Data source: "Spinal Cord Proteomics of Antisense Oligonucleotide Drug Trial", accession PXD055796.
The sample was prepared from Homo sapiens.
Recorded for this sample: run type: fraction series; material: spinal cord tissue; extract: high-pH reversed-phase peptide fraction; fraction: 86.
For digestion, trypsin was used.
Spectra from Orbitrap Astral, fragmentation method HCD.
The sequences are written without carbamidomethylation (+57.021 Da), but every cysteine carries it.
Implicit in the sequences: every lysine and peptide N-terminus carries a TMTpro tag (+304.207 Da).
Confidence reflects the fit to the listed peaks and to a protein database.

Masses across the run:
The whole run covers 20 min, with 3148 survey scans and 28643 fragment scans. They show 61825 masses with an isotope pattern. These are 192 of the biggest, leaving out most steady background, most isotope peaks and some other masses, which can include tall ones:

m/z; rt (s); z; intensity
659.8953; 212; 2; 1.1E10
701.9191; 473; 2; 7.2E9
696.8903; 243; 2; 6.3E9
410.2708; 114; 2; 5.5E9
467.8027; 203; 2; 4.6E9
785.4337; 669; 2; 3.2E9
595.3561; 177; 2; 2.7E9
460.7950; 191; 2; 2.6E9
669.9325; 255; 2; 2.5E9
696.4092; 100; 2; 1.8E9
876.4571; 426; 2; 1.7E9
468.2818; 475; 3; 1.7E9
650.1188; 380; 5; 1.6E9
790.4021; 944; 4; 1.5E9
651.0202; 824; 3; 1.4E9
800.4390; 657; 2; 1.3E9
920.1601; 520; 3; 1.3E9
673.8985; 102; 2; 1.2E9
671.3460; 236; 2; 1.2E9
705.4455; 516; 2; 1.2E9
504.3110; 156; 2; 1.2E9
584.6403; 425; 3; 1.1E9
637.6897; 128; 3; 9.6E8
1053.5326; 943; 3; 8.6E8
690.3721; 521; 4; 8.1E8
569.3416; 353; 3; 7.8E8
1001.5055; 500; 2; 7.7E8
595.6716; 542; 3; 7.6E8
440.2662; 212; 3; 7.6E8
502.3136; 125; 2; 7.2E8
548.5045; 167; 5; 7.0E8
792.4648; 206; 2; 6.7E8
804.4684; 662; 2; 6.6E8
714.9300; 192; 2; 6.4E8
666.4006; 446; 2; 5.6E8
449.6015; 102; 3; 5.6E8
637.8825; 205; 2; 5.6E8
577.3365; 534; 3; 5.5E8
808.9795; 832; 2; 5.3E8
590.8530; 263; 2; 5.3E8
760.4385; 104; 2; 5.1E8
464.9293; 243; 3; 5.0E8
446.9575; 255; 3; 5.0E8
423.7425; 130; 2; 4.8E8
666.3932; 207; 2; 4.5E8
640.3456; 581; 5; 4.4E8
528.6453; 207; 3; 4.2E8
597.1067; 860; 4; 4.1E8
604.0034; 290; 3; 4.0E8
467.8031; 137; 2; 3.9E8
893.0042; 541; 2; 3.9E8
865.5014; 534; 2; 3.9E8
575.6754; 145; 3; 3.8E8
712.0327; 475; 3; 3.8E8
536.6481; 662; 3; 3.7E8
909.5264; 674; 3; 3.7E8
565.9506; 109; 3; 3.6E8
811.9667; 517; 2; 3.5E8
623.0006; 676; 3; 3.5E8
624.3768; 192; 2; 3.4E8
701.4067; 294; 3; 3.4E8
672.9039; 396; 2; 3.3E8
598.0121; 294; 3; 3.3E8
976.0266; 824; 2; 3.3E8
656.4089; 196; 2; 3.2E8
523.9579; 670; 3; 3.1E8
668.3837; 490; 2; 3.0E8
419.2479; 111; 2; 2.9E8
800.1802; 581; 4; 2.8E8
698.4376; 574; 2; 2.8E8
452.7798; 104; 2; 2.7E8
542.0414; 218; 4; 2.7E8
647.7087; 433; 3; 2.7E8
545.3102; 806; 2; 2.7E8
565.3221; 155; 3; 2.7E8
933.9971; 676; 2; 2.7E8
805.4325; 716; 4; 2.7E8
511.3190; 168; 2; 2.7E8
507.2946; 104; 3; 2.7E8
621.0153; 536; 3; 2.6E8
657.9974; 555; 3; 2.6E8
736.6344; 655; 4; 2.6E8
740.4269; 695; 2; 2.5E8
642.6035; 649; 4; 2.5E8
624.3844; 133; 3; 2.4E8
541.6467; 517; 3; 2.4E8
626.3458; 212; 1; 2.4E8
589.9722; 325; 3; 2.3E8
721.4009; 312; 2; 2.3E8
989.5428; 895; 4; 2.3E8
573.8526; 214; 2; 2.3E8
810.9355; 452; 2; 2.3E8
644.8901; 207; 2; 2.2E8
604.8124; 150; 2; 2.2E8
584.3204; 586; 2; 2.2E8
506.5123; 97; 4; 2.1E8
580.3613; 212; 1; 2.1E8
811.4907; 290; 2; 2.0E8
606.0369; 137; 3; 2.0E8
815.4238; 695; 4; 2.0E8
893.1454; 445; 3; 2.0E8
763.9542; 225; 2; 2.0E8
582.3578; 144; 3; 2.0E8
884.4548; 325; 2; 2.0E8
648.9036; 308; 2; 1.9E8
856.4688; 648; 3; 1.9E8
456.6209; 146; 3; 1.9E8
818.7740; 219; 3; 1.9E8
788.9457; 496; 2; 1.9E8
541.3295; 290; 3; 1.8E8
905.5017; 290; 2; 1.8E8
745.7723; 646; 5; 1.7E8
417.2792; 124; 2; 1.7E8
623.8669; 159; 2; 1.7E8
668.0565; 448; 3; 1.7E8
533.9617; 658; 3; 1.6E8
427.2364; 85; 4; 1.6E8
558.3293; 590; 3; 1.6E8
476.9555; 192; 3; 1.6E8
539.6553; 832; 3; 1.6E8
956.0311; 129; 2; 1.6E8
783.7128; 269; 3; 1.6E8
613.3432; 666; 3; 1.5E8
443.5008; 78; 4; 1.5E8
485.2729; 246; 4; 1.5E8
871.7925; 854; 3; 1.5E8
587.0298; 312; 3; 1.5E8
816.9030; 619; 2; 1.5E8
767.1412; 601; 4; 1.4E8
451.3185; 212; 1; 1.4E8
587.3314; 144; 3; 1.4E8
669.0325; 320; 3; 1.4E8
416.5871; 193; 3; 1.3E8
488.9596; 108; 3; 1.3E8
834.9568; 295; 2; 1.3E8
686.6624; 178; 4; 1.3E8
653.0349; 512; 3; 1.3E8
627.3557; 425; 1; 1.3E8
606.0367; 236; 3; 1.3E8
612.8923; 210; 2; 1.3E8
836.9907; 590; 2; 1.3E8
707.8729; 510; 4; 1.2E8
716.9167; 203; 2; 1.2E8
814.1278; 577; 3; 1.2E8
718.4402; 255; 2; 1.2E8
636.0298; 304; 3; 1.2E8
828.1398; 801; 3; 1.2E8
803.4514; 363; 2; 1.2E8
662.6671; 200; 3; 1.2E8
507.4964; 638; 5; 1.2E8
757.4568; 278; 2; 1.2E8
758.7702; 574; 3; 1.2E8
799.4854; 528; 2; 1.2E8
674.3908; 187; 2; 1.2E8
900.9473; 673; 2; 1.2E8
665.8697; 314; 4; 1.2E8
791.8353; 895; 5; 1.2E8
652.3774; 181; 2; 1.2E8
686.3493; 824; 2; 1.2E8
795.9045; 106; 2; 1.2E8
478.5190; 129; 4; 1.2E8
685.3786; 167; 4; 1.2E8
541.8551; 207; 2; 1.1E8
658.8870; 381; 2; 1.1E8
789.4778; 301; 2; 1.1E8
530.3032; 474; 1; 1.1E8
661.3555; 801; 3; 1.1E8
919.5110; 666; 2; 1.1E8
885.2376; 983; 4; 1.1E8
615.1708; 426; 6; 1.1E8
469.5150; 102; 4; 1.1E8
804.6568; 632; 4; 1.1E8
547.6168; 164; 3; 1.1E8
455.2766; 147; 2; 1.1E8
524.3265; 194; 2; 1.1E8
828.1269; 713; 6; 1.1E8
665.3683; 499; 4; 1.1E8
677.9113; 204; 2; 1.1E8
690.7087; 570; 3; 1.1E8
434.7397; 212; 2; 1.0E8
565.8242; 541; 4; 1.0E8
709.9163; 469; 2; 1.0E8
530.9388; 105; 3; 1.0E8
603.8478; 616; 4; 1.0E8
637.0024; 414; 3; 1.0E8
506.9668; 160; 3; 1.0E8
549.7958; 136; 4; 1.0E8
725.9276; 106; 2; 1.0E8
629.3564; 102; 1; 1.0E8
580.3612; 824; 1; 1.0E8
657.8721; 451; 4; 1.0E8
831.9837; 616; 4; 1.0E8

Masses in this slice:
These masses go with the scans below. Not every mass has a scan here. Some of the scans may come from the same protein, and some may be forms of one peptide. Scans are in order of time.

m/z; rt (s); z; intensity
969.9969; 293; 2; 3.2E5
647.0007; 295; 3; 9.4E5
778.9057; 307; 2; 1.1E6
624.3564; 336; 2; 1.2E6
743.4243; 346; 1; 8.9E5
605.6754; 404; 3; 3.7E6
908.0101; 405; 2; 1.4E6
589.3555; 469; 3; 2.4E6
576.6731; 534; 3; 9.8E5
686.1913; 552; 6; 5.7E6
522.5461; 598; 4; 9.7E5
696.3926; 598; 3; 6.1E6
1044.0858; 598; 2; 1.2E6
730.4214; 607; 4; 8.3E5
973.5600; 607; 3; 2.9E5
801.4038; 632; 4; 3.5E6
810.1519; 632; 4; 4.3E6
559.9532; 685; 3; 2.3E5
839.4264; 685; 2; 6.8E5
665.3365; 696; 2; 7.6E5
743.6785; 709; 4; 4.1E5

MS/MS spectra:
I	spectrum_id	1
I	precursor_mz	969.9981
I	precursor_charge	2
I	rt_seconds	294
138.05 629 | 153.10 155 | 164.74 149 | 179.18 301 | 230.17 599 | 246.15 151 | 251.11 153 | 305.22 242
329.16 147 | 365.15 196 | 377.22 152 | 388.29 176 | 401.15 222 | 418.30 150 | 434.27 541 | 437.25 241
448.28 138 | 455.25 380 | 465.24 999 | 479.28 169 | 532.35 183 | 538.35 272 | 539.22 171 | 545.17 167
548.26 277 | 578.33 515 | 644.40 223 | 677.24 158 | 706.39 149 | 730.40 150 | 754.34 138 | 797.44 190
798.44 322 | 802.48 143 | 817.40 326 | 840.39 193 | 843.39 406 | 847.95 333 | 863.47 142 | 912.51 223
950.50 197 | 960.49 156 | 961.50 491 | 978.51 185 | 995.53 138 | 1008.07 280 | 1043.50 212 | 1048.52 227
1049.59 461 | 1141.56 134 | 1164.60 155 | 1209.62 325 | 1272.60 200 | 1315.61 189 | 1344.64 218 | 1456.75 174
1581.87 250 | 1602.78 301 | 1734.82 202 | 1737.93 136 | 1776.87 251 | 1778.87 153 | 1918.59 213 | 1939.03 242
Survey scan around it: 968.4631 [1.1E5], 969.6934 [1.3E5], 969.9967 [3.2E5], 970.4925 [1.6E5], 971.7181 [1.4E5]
Candidate sequences:
- CLQANSYMESK (confidence 99%)
Interpreted peaks:
y2 538.35
y4 798.44
y5 961.50
y6 1048.52
b1 465.24
b2 578.33
b3 706.39
b6 978.51
b7 1141.56
b8 1272.60
y9-17 1344.64
y10-18 1456.75
b6-18 960.49
a1 437.25
a6 950.50
internal NSY 365.15

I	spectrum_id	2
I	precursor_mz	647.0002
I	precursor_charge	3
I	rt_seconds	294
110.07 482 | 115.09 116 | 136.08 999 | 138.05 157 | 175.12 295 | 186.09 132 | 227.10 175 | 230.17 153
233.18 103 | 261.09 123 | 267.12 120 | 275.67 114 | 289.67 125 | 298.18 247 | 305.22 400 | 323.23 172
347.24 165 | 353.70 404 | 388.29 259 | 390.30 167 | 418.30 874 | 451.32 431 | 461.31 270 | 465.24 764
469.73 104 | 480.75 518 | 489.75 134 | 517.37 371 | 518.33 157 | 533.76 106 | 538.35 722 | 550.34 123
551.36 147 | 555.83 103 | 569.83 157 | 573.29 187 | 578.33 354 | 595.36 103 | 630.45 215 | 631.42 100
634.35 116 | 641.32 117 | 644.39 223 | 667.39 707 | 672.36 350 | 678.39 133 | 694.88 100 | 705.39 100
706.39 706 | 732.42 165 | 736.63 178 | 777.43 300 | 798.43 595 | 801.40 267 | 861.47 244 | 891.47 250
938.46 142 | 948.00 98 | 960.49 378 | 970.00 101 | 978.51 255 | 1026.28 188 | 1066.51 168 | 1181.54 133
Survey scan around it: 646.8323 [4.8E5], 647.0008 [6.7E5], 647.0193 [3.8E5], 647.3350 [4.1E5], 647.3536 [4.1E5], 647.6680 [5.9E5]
The same neutral mass as scan 1, in a different charge state and at about the same time. The peaks in common include scan 1's b1, b2, b3, y2 and y4.
Candidate sequences:
- CLQANSYMESK (confidence 99%)
Interpreted peaks:
y1 451.32
y2 538.35
y3 667.39
y4 798.43
b1 465.24
b2 578.33
b3 706.39
b4 777.43
b5 891.47
b6-18 960.49
a2 550.34
a3 678.39
p^2 970.00
internal AN 186.09
internal ME 261.09
Imm-Y 136.08
cleaved tag 305.22

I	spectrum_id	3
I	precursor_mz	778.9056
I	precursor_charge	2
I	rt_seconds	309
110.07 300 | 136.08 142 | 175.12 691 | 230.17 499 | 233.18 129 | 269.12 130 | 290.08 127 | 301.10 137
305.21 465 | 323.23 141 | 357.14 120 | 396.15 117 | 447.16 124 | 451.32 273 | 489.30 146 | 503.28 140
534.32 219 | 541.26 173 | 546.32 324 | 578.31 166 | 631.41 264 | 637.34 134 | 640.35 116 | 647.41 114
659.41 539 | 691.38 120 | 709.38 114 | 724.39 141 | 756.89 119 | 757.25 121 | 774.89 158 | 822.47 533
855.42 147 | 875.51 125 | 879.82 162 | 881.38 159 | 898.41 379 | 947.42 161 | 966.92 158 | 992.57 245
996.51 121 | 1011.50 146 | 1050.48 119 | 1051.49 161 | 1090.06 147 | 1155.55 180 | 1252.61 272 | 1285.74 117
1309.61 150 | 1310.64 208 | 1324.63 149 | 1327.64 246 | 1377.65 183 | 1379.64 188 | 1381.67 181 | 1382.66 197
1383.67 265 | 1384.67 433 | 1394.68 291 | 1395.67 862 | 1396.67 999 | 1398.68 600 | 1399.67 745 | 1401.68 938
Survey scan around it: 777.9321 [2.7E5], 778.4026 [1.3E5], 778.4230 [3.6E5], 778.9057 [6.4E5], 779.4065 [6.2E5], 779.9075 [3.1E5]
Candidate sequences:
- PSGLYLGTCER (confidence 99%)
Interpreted peaks:
y1 175.12
y7 898.41
y8 1011.50
y10 1155.55
b2 489.30
b3 546.32
b4 659.41
b5 822.47
b7 992.57
y3-17 447.16
y7-17 881.38
y9-17 1051.49
a4 631.41
Imm-Y 136.08
cleaved tag 305.21

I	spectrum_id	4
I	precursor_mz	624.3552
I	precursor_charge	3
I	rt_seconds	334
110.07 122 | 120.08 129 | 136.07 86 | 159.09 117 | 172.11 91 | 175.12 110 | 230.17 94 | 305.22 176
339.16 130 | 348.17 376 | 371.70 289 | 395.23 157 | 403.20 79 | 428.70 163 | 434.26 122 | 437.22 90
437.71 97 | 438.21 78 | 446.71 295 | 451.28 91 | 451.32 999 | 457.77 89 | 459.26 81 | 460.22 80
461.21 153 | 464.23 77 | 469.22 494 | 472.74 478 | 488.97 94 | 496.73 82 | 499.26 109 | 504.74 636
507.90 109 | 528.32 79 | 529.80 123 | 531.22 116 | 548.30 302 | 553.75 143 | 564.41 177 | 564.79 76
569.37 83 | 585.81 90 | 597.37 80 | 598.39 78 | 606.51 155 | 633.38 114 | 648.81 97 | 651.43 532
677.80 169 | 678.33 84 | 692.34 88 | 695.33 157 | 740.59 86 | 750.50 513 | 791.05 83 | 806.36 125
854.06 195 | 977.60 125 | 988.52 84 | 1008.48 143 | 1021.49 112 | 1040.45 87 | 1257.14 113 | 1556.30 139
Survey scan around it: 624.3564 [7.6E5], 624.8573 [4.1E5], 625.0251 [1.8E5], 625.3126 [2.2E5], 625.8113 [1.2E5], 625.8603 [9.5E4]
Candidate sequences:
- ENM(ox)QNAIVSIK (confidence 99%)
Interpreted peaks:
y1 451.32
y2 564.41
y3 651.43
y4 750.50
b1 434.26
b2 548.30
b3 695.33
b6 1008.48
b4-17 806.36
cleaved tag 305.22

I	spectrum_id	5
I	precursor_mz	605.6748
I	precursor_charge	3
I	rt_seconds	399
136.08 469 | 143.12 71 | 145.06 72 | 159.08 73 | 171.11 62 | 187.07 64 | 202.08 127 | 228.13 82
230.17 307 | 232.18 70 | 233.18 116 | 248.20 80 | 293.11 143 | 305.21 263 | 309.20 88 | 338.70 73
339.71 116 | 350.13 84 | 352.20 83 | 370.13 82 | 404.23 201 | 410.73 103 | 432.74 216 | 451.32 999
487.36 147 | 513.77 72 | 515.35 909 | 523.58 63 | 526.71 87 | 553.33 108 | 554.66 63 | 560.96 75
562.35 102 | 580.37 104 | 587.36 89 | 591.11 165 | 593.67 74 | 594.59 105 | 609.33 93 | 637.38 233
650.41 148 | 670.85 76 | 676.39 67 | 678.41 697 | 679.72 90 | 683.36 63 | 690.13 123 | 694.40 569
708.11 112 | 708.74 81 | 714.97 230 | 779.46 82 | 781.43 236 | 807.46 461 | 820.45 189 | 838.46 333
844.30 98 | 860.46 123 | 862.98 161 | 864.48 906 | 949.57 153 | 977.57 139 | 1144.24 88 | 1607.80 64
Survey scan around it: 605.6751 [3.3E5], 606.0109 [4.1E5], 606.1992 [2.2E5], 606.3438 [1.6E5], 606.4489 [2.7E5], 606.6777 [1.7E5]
Candidate sequences:
- PLYEGLGSGGEK (confidence 99%)
Interpreted peaks:
y1 451.32
y2 580.37
y3 637.38
y4 694.40
y5 781.43
y6 838.46
b2 515.35
b3 678.41
b4 807.46
b5 864.48
b6 977.57
y2-18 562.35
y4-18 676.39
y4-18^2 338.70
y6-18 820.45
y6-18^2 410.73
a2 487.36
a3 650.41
a4 779.46
internal GL-28 143.12
internal GS 145.06
internal EG-28 159.08
internal GL 171.11
internal EG 187.07
internal GSG 202.08
internal GLG 228.13
internal YE 293.11
internal YEG 350.13
Imm-Y 136.08
cleaved tag 305.21

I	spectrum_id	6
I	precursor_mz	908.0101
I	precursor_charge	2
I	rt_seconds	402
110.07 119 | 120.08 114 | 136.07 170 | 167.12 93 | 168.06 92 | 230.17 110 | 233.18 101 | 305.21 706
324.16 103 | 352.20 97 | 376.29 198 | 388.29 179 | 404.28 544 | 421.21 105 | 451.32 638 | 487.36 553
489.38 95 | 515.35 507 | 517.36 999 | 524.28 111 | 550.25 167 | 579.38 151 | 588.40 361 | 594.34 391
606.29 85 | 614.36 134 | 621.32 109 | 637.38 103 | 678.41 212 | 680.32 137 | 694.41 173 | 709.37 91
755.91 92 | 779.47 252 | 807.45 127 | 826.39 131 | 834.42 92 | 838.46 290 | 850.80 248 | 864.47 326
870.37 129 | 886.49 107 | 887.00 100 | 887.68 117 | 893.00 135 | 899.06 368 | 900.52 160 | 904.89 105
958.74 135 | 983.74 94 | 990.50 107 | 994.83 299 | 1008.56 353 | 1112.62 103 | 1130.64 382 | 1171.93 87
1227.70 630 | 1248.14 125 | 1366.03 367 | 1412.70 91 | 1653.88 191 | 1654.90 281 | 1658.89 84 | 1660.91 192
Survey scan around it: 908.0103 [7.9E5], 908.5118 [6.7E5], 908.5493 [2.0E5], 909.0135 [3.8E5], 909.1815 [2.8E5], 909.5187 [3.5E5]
The same neutral mass as scan 5, at another charge and at about the same time. Shared peaks include scan 5's b2, b3, b4, b5, y1, y3, y4 and y6.
Candidate sequences:
- PLYEGLGSGGEK (confidence 99%)
Interpreted peaks:
y1 451.32
y3 637.38
y4 694.41
y6 838.46
y8 1008.56
b2 515.35
b3 678.41
b4 807.45
b5 864.47
a2 487.36
Imm-Y 136.07
cleaved tag 305.21

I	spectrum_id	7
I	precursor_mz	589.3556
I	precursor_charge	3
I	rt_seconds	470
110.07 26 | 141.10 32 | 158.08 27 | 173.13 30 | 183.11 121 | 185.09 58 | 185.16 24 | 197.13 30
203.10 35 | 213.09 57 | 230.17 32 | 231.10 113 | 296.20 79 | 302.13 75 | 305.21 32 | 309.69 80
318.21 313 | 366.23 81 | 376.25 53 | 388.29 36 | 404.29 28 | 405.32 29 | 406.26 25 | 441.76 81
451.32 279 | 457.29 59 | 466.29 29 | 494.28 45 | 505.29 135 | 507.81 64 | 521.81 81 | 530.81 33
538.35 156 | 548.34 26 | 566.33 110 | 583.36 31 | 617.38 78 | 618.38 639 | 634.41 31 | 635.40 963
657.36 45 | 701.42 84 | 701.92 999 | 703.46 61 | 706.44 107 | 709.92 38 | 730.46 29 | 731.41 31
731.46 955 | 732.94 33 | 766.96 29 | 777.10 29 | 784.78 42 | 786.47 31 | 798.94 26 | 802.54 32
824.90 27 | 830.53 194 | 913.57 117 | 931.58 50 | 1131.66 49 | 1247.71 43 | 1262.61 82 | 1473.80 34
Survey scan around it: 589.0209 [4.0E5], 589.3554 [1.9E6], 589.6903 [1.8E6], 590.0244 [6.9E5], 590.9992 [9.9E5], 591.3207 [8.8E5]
Candidate sequences:
- AELLVTEAPSK (confidence 99%)
Interpreted peaks:
y1 451.32
y2 538.35
y3 635.40
y3^2 318.21
y4 706.44
b1 376.25
b2 505.29
b3 618.38
b4 731.46
b5 830.53
b6 931.58
b8 1131.66
y3-17^2 309.69
y8-17^2 566.33
b6-18 913.57
a4 703.46
a5 802.54
p-18^3 583.36
internal PS 185.09
internal TE-28 203.10
internal TE-18 213.09
internal TE 231.10
internal TEA 302.13
cleaved tag 305.21

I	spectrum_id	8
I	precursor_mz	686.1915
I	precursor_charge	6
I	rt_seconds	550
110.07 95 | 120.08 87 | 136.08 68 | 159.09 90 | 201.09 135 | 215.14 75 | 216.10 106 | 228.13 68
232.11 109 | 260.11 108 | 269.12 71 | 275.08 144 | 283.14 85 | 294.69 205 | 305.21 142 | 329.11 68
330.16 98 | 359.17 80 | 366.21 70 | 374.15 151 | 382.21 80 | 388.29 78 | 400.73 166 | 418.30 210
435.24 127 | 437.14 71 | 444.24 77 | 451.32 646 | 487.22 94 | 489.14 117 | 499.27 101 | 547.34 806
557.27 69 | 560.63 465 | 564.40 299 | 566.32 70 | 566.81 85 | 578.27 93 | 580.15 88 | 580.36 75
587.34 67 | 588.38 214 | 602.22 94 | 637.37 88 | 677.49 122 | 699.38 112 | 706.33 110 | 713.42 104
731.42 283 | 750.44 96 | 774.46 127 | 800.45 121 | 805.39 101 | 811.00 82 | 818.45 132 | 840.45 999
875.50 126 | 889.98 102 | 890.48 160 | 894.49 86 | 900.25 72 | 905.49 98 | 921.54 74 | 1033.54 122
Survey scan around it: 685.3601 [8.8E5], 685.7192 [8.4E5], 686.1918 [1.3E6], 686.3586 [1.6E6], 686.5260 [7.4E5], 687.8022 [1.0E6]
Candidate sequences:
- IEPSSSQVAEGQTLDLNCVVPGQSHAQVTWHK as its M+1 isotope (confidence 90%)
Interpreted peaks:
y1 451.32
y2 588.38
y2^2 294.69
y3 774.46
y4 875.50
y7^2 587.34
y9^2 699.38
y12^2 840.45
y12^3 560.63
y13^2 889.98
b1 418.30
b2 547.34
b4 731.42
b5 818.45
b6 905.49
b7 1033.54
b4-18 713.42
b5-18 800.45
internal AE 201.09
internal TL 215.14
internal SQ 216.10
internal QV 228.13
internal CV-28 232.11
internal CV 260.11
internal NC 275.08
internal PGQ 283.14
internal TLD 330.16
internal CVV 359.17
internal NCV 374.15
internal VPGQ 382.21
internal PSSSQ 487.22
internal PGQSHA 578.27
Imm-H 110.07
Imm-W 159.09
cleaved tag 305.21
y13^2 13C 890.48

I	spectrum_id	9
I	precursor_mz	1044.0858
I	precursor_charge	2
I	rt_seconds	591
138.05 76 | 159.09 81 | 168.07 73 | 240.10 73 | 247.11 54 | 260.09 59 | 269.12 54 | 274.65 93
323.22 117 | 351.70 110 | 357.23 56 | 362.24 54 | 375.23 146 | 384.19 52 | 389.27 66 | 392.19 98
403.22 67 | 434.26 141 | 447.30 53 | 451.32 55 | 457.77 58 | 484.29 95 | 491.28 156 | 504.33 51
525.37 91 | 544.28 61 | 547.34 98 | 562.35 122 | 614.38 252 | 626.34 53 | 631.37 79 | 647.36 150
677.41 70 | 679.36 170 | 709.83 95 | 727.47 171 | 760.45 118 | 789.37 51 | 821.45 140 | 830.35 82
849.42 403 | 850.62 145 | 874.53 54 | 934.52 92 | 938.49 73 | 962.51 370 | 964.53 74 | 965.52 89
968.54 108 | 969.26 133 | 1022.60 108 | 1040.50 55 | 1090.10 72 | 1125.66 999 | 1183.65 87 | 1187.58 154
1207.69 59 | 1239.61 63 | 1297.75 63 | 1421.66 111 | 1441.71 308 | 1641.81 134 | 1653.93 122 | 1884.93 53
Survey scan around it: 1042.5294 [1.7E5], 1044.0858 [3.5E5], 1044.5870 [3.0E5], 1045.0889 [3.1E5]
Candidate sequences:
- EASQELPPGFLYK (confidence 99%)
Interpreted peaks:
y1 451.32
y2 614.38
y3 727.47
y4 874.53
y7 1125.66
y12 1653.93
b1 434.26
b5 849.42
b6 962.51
a6 934.52

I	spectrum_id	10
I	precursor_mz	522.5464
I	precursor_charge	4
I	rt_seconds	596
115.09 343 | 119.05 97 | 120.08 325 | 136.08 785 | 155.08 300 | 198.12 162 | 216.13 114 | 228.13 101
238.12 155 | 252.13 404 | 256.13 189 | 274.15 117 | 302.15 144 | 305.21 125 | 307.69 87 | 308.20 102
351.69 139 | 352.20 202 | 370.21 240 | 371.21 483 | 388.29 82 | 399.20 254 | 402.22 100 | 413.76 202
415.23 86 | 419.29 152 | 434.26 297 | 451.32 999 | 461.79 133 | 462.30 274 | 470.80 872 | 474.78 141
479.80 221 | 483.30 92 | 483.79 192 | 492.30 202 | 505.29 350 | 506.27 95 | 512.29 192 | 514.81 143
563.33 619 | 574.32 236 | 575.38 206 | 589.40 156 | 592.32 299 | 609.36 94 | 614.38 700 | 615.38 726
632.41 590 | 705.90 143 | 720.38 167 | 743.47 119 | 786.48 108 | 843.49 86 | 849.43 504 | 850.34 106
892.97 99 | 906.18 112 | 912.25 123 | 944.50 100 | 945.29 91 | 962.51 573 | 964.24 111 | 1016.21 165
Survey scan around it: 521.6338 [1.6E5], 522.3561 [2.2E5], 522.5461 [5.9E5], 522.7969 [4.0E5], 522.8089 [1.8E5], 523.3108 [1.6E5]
Same neutral mass as scan 9, at another charge and at about the same time. Recurring here: that scan's b1, b5, b6, y1 and y2.
Candidate sequences:
- EASQELPPGFLYK (confidence 99%)
Interpreted peaks:
y1 451.32
y2 614.38
y2^2 307.69
y6^2 514.81
y7^2 563.33
b1 434.26
b2 505.29
b3 592.32
b4 720.38
b5 849.43
b6 962.51
b3-18 574.32
b6-18 944.50
internal PPG 252.13
internal PGF 302.15
internal LPP 308.20
internal PPGF 399.20
internal PGFL 415.23
internal PPGFL 512.29
Imm-F 120.08
Imm-Y 136.08
cleaved tag 305.21

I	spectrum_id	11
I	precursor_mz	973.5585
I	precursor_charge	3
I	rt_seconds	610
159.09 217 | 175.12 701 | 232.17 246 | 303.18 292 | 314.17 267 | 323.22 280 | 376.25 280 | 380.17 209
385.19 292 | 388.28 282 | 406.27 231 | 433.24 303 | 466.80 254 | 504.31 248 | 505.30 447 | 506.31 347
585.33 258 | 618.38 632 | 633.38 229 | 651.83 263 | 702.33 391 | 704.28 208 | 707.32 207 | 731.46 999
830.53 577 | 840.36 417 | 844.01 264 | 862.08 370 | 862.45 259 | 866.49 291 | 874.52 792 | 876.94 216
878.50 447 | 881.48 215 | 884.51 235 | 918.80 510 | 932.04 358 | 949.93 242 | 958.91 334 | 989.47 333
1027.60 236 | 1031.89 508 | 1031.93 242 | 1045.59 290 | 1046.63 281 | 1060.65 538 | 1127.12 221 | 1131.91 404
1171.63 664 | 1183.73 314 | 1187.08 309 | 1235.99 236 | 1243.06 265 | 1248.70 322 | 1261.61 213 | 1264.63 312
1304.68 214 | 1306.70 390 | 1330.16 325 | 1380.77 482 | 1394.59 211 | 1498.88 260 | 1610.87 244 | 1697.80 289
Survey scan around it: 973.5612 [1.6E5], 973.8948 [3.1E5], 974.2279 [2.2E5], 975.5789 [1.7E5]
Relative to scan 7, the neutral mass is about 1152.61 Da heavier. Recurring here: scan 7's b1, b2, b3, b4 and b5.
Candidate sequences:
- AELLVTEAPSKPITVTVEEQR (confidence 90%)
Interpreted peaks:
y1 175.12
y2 303.18
y10 1171.63
b1 376.25
b2 505.30
b3 618.38
b4 731.46
b5 830.53
b11^2 874.52

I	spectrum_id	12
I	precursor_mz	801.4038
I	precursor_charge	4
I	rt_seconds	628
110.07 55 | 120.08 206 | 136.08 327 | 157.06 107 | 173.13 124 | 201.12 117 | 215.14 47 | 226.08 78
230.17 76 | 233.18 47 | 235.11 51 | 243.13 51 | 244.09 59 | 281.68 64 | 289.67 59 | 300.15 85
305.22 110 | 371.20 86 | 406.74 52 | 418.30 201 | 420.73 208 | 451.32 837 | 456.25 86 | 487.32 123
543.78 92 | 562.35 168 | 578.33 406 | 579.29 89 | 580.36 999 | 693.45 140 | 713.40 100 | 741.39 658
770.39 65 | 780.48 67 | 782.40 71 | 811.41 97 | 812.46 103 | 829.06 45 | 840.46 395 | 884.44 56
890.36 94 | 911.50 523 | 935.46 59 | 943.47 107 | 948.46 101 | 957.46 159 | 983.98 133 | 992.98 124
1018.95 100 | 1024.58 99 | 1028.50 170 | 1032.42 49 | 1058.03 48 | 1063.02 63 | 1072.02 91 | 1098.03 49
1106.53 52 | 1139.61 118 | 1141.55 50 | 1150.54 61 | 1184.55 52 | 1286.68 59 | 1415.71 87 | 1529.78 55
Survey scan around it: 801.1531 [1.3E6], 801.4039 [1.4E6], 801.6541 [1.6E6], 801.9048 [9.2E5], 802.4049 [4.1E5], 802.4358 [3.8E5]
Candidate sequences:
- LCYVALDFEQEM(ox)ATVASSSSLEK (confidence 99%)
Interpreted peaks:
y1 451.32
y2 580.36
y3 693.45
y4 780.48
b1 418.30
b2 578.33
b3 741.39
b4 840.46
b5 911.50
b6 1024.58
b7 1139.61
b8 1286.68
b9 1415.71
y2-18 562.35
y2-18^2 281.68
a3 713.40
a4 812.46
internal TV-28 173.13
internal TV 201.12
internal LE-28 215.14
internal LE 243.13
internal ALD 300.15
Imm-F 120.08
Imm-Y 136.08
cleaved tag 305.22

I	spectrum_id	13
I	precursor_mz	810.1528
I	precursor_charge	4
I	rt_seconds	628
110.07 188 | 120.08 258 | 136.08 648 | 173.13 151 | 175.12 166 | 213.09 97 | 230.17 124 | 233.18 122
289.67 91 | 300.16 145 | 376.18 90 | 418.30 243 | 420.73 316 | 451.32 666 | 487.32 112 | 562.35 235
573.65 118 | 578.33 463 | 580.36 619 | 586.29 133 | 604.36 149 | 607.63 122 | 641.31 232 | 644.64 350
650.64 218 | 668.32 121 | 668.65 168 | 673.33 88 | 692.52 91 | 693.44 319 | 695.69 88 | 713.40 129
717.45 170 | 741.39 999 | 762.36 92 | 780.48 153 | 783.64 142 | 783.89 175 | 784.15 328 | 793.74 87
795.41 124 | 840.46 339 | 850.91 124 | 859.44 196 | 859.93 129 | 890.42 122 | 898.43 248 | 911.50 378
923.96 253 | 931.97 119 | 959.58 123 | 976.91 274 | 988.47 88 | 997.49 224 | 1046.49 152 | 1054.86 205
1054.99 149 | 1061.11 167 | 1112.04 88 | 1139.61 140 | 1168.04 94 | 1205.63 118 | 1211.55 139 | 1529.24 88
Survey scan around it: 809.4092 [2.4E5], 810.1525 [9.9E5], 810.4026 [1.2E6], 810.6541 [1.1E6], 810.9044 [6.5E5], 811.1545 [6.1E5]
Candidate sequences:
- ADLLLEPCSHYRFLTN(deam)GPSSSPGQER as its M+1 isotope (confidence 60%)
Interpreted peaks:
y1 175.12
y5 586.29
y6 673.33
b3 604.36
b4 717.45
b6 959.58
y16-17^2 890.42
Imm-H 110.07
Imm-F 120.08
Imm-Y 136.08

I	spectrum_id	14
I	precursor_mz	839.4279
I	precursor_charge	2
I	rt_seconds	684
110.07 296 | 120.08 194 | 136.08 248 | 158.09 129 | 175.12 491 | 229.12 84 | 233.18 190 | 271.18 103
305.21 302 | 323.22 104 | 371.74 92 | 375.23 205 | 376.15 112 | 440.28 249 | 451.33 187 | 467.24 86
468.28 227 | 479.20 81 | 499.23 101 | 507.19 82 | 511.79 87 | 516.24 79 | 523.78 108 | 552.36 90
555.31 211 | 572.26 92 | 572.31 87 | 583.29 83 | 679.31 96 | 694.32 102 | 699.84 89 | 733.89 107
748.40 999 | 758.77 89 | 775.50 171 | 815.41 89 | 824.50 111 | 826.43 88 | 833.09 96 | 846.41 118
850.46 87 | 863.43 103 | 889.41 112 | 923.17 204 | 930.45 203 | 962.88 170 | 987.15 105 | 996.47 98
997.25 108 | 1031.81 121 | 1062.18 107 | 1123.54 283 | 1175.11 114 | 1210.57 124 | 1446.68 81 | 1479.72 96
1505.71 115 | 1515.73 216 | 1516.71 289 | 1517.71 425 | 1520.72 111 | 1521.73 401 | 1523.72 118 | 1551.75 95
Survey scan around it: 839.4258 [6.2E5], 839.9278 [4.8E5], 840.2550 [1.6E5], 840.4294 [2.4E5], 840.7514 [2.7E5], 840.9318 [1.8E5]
Candidate sequences:
- YSPYDMLESIR (confidence 99%)
Interpreted peaks:
y1 175.12
y3 375.23
y6 748.40
y7 863.43
y9 1123.54
y10 1210.57
b1 468.28
b2 555.31
b5 930.45
y1-17 158.09
y2-17 271.18
a1 440.28
internal PYD 376.15
internal PYDM 507.19
Imm-Y 136.08
cleaved tag 305.21

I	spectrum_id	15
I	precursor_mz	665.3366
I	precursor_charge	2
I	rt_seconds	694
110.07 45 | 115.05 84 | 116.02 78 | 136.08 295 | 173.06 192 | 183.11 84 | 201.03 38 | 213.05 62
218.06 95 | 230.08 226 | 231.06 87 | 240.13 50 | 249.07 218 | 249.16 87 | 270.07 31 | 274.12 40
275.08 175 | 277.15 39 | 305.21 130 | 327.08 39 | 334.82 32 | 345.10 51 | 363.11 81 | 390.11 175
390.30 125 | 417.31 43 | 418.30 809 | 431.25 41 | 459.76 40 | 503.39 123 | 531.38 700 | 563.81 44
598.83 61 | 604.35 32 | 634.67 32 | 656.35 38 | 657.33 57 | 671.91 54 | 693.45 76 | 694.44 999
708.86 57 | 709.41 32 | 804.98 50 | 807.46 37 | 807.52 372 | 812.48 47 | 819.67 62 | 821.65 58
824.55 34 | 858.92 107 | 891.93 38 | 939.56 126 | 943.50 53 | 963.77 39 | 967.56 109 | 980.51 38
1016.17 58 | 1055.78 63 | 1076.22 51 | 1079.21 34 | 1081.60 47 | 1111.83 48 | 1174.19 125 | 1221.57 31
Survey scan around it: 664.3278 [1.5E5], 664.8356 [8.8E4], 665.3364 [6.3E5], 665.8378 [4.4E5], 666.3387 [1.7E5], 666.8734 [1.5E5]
Candidate sequences:
- LLYLCGGDD (confidence 98%)
Interpreted peaks:
y2 249.07
y4 363.11
b1 418.30
b2 531.38
b3 694.44
b4 807.52
b5 967.56
b7 1081.60
y2-18 231.06
y4-18 345.10
a1 390.30
a2 503.39
a5 939.56
internal GG 115.05
internal GD 173.06
internal CG 218.06
internal GGD 230.08
internal LY-28 249.16
internal LC 274.12
internal CGG 275.08
internal LY 277.15
internal CGGD 390.11
Imm-Y 136.08
cleaved tag 305.21

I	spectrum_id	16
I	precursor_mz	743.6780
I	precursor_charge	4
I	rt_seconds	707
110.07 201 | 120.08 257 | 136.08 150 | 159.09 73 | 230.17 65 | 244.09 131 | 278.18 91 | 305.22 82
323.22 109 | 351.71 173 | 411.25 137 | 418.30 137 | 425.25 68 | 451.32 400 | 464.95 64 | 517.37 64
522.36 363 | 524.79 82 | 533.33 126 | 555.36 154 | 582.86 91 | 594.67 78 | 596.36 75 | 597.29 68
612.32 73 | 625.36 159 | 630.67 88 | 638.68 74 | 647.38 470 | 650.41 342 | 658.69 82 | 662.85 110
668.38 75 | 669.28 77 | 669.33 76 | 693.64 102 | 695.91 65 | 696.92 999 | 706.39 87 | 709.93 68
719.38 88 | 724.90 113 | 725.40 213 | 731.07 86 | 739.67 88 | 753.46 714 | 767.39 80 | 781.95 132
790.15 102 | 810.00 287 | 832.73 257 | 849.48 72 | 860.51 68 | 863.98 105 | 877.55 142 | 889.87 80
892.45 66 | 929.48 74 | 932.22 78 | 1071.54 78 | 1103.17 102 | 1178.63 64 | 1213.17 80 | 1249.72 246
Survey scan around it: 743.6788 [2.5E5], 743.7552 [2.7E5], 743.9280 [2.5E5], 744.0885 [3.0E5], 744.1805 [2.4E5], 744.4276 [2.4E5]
Candidate sequences:
- KAQEVEVLLSENEMLQAK (confidence 99%)
Interpreted peaks:
y1 451.32
y2 522.36
y3 650.41
b4^2 533.33
b5^2 582.86
b6^2 647.38
b7^2 696.92
b8^2 753.46
b9^2 810.00
internal EN 244.09

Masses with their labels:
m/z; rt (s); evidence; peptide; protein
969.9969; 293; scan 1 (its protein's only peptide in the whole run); CLQANSYMESK; CMC4 (rests on one peptide)
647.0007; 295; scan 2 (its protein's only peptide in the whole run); CLQANSYMESK; CMC4 (rests on one peptide)
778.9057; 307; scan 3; PSGLYLGTCER; HSPG2
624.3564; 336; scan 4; ENM(ox)QNAIVSIK; PLCL1
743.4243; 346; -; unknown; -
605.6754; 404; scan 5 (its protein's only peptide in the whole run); PLYEGLGSGGEK; ACTR10 (rests on one peptide)
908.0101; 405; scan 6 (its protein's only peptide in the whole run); PLYEGLGSGGEK; ACTR10 (rests on one peptide)
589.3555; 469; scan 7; AELLVTEAPSK; HSPG2
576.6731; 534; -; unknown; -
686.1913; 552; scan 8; IEPSSSQVAEGQTLDLNCVVPGQSHAQVTWHK as its M+1 isotope; HSPG2
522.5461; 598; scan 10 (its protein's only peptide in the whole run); EASQELPPGFLYK; AMPH (rests on one peptide)
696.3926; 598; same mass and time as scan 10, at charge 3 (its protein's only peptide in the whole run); EASQELPPGFLYK; AMPH (rests on one peptide)
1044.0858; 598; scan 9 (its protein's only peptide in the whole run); EASQELPPGFLYK; AMPH (rests on one peptide)
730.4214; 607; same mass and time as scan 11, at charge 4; AELLVTEAPSKPITVTVEEQR; HSPG2
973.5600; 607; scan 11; AELLVTEAPSKPITVTVEEQR; HSPG2
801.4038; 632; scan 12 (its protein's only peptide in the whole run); LCYVALDFEQEM(ox)ATVASSSSLEK; POTEF (rests on one peptide)
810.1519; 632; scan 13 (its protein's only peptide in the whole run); ADLLLEPCSHYRFLTN(deam)GPSSSPGQER as its M+1 isotope (uncertain); MYH14, if the peptide is right (rests on one peptide)
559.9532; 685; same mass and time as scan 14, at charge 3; YSPYDMLESIR; ANXA2 (or a close relative)
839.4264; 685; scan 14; YSPYDMLESIR; ANXA2 (or a close relative)
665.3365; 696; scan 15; LLYLCGGDD; ANXA2 (or a close relative)
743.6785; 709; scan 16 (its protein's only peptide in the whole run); KAQEVEVLLSENEMLQAK; GRIPAP1 (rests on one peptide)

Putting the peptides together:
- Scans 3, 7, 8 and 11: 4 peptides of Basement membrane-specific heparan sulfate proteoglycan core protein (HSPG2, P98160). These scans cover residues 1148-1158, 1759-1779 and 2345-2376 of its 4391 residues.
- Scans 14 and 15: 2 peptides of Annexin A2 (ANXA2, P07355). These scans cover residues 235-245 and 331-339 of its 339 residues. Each could also come from a close relative.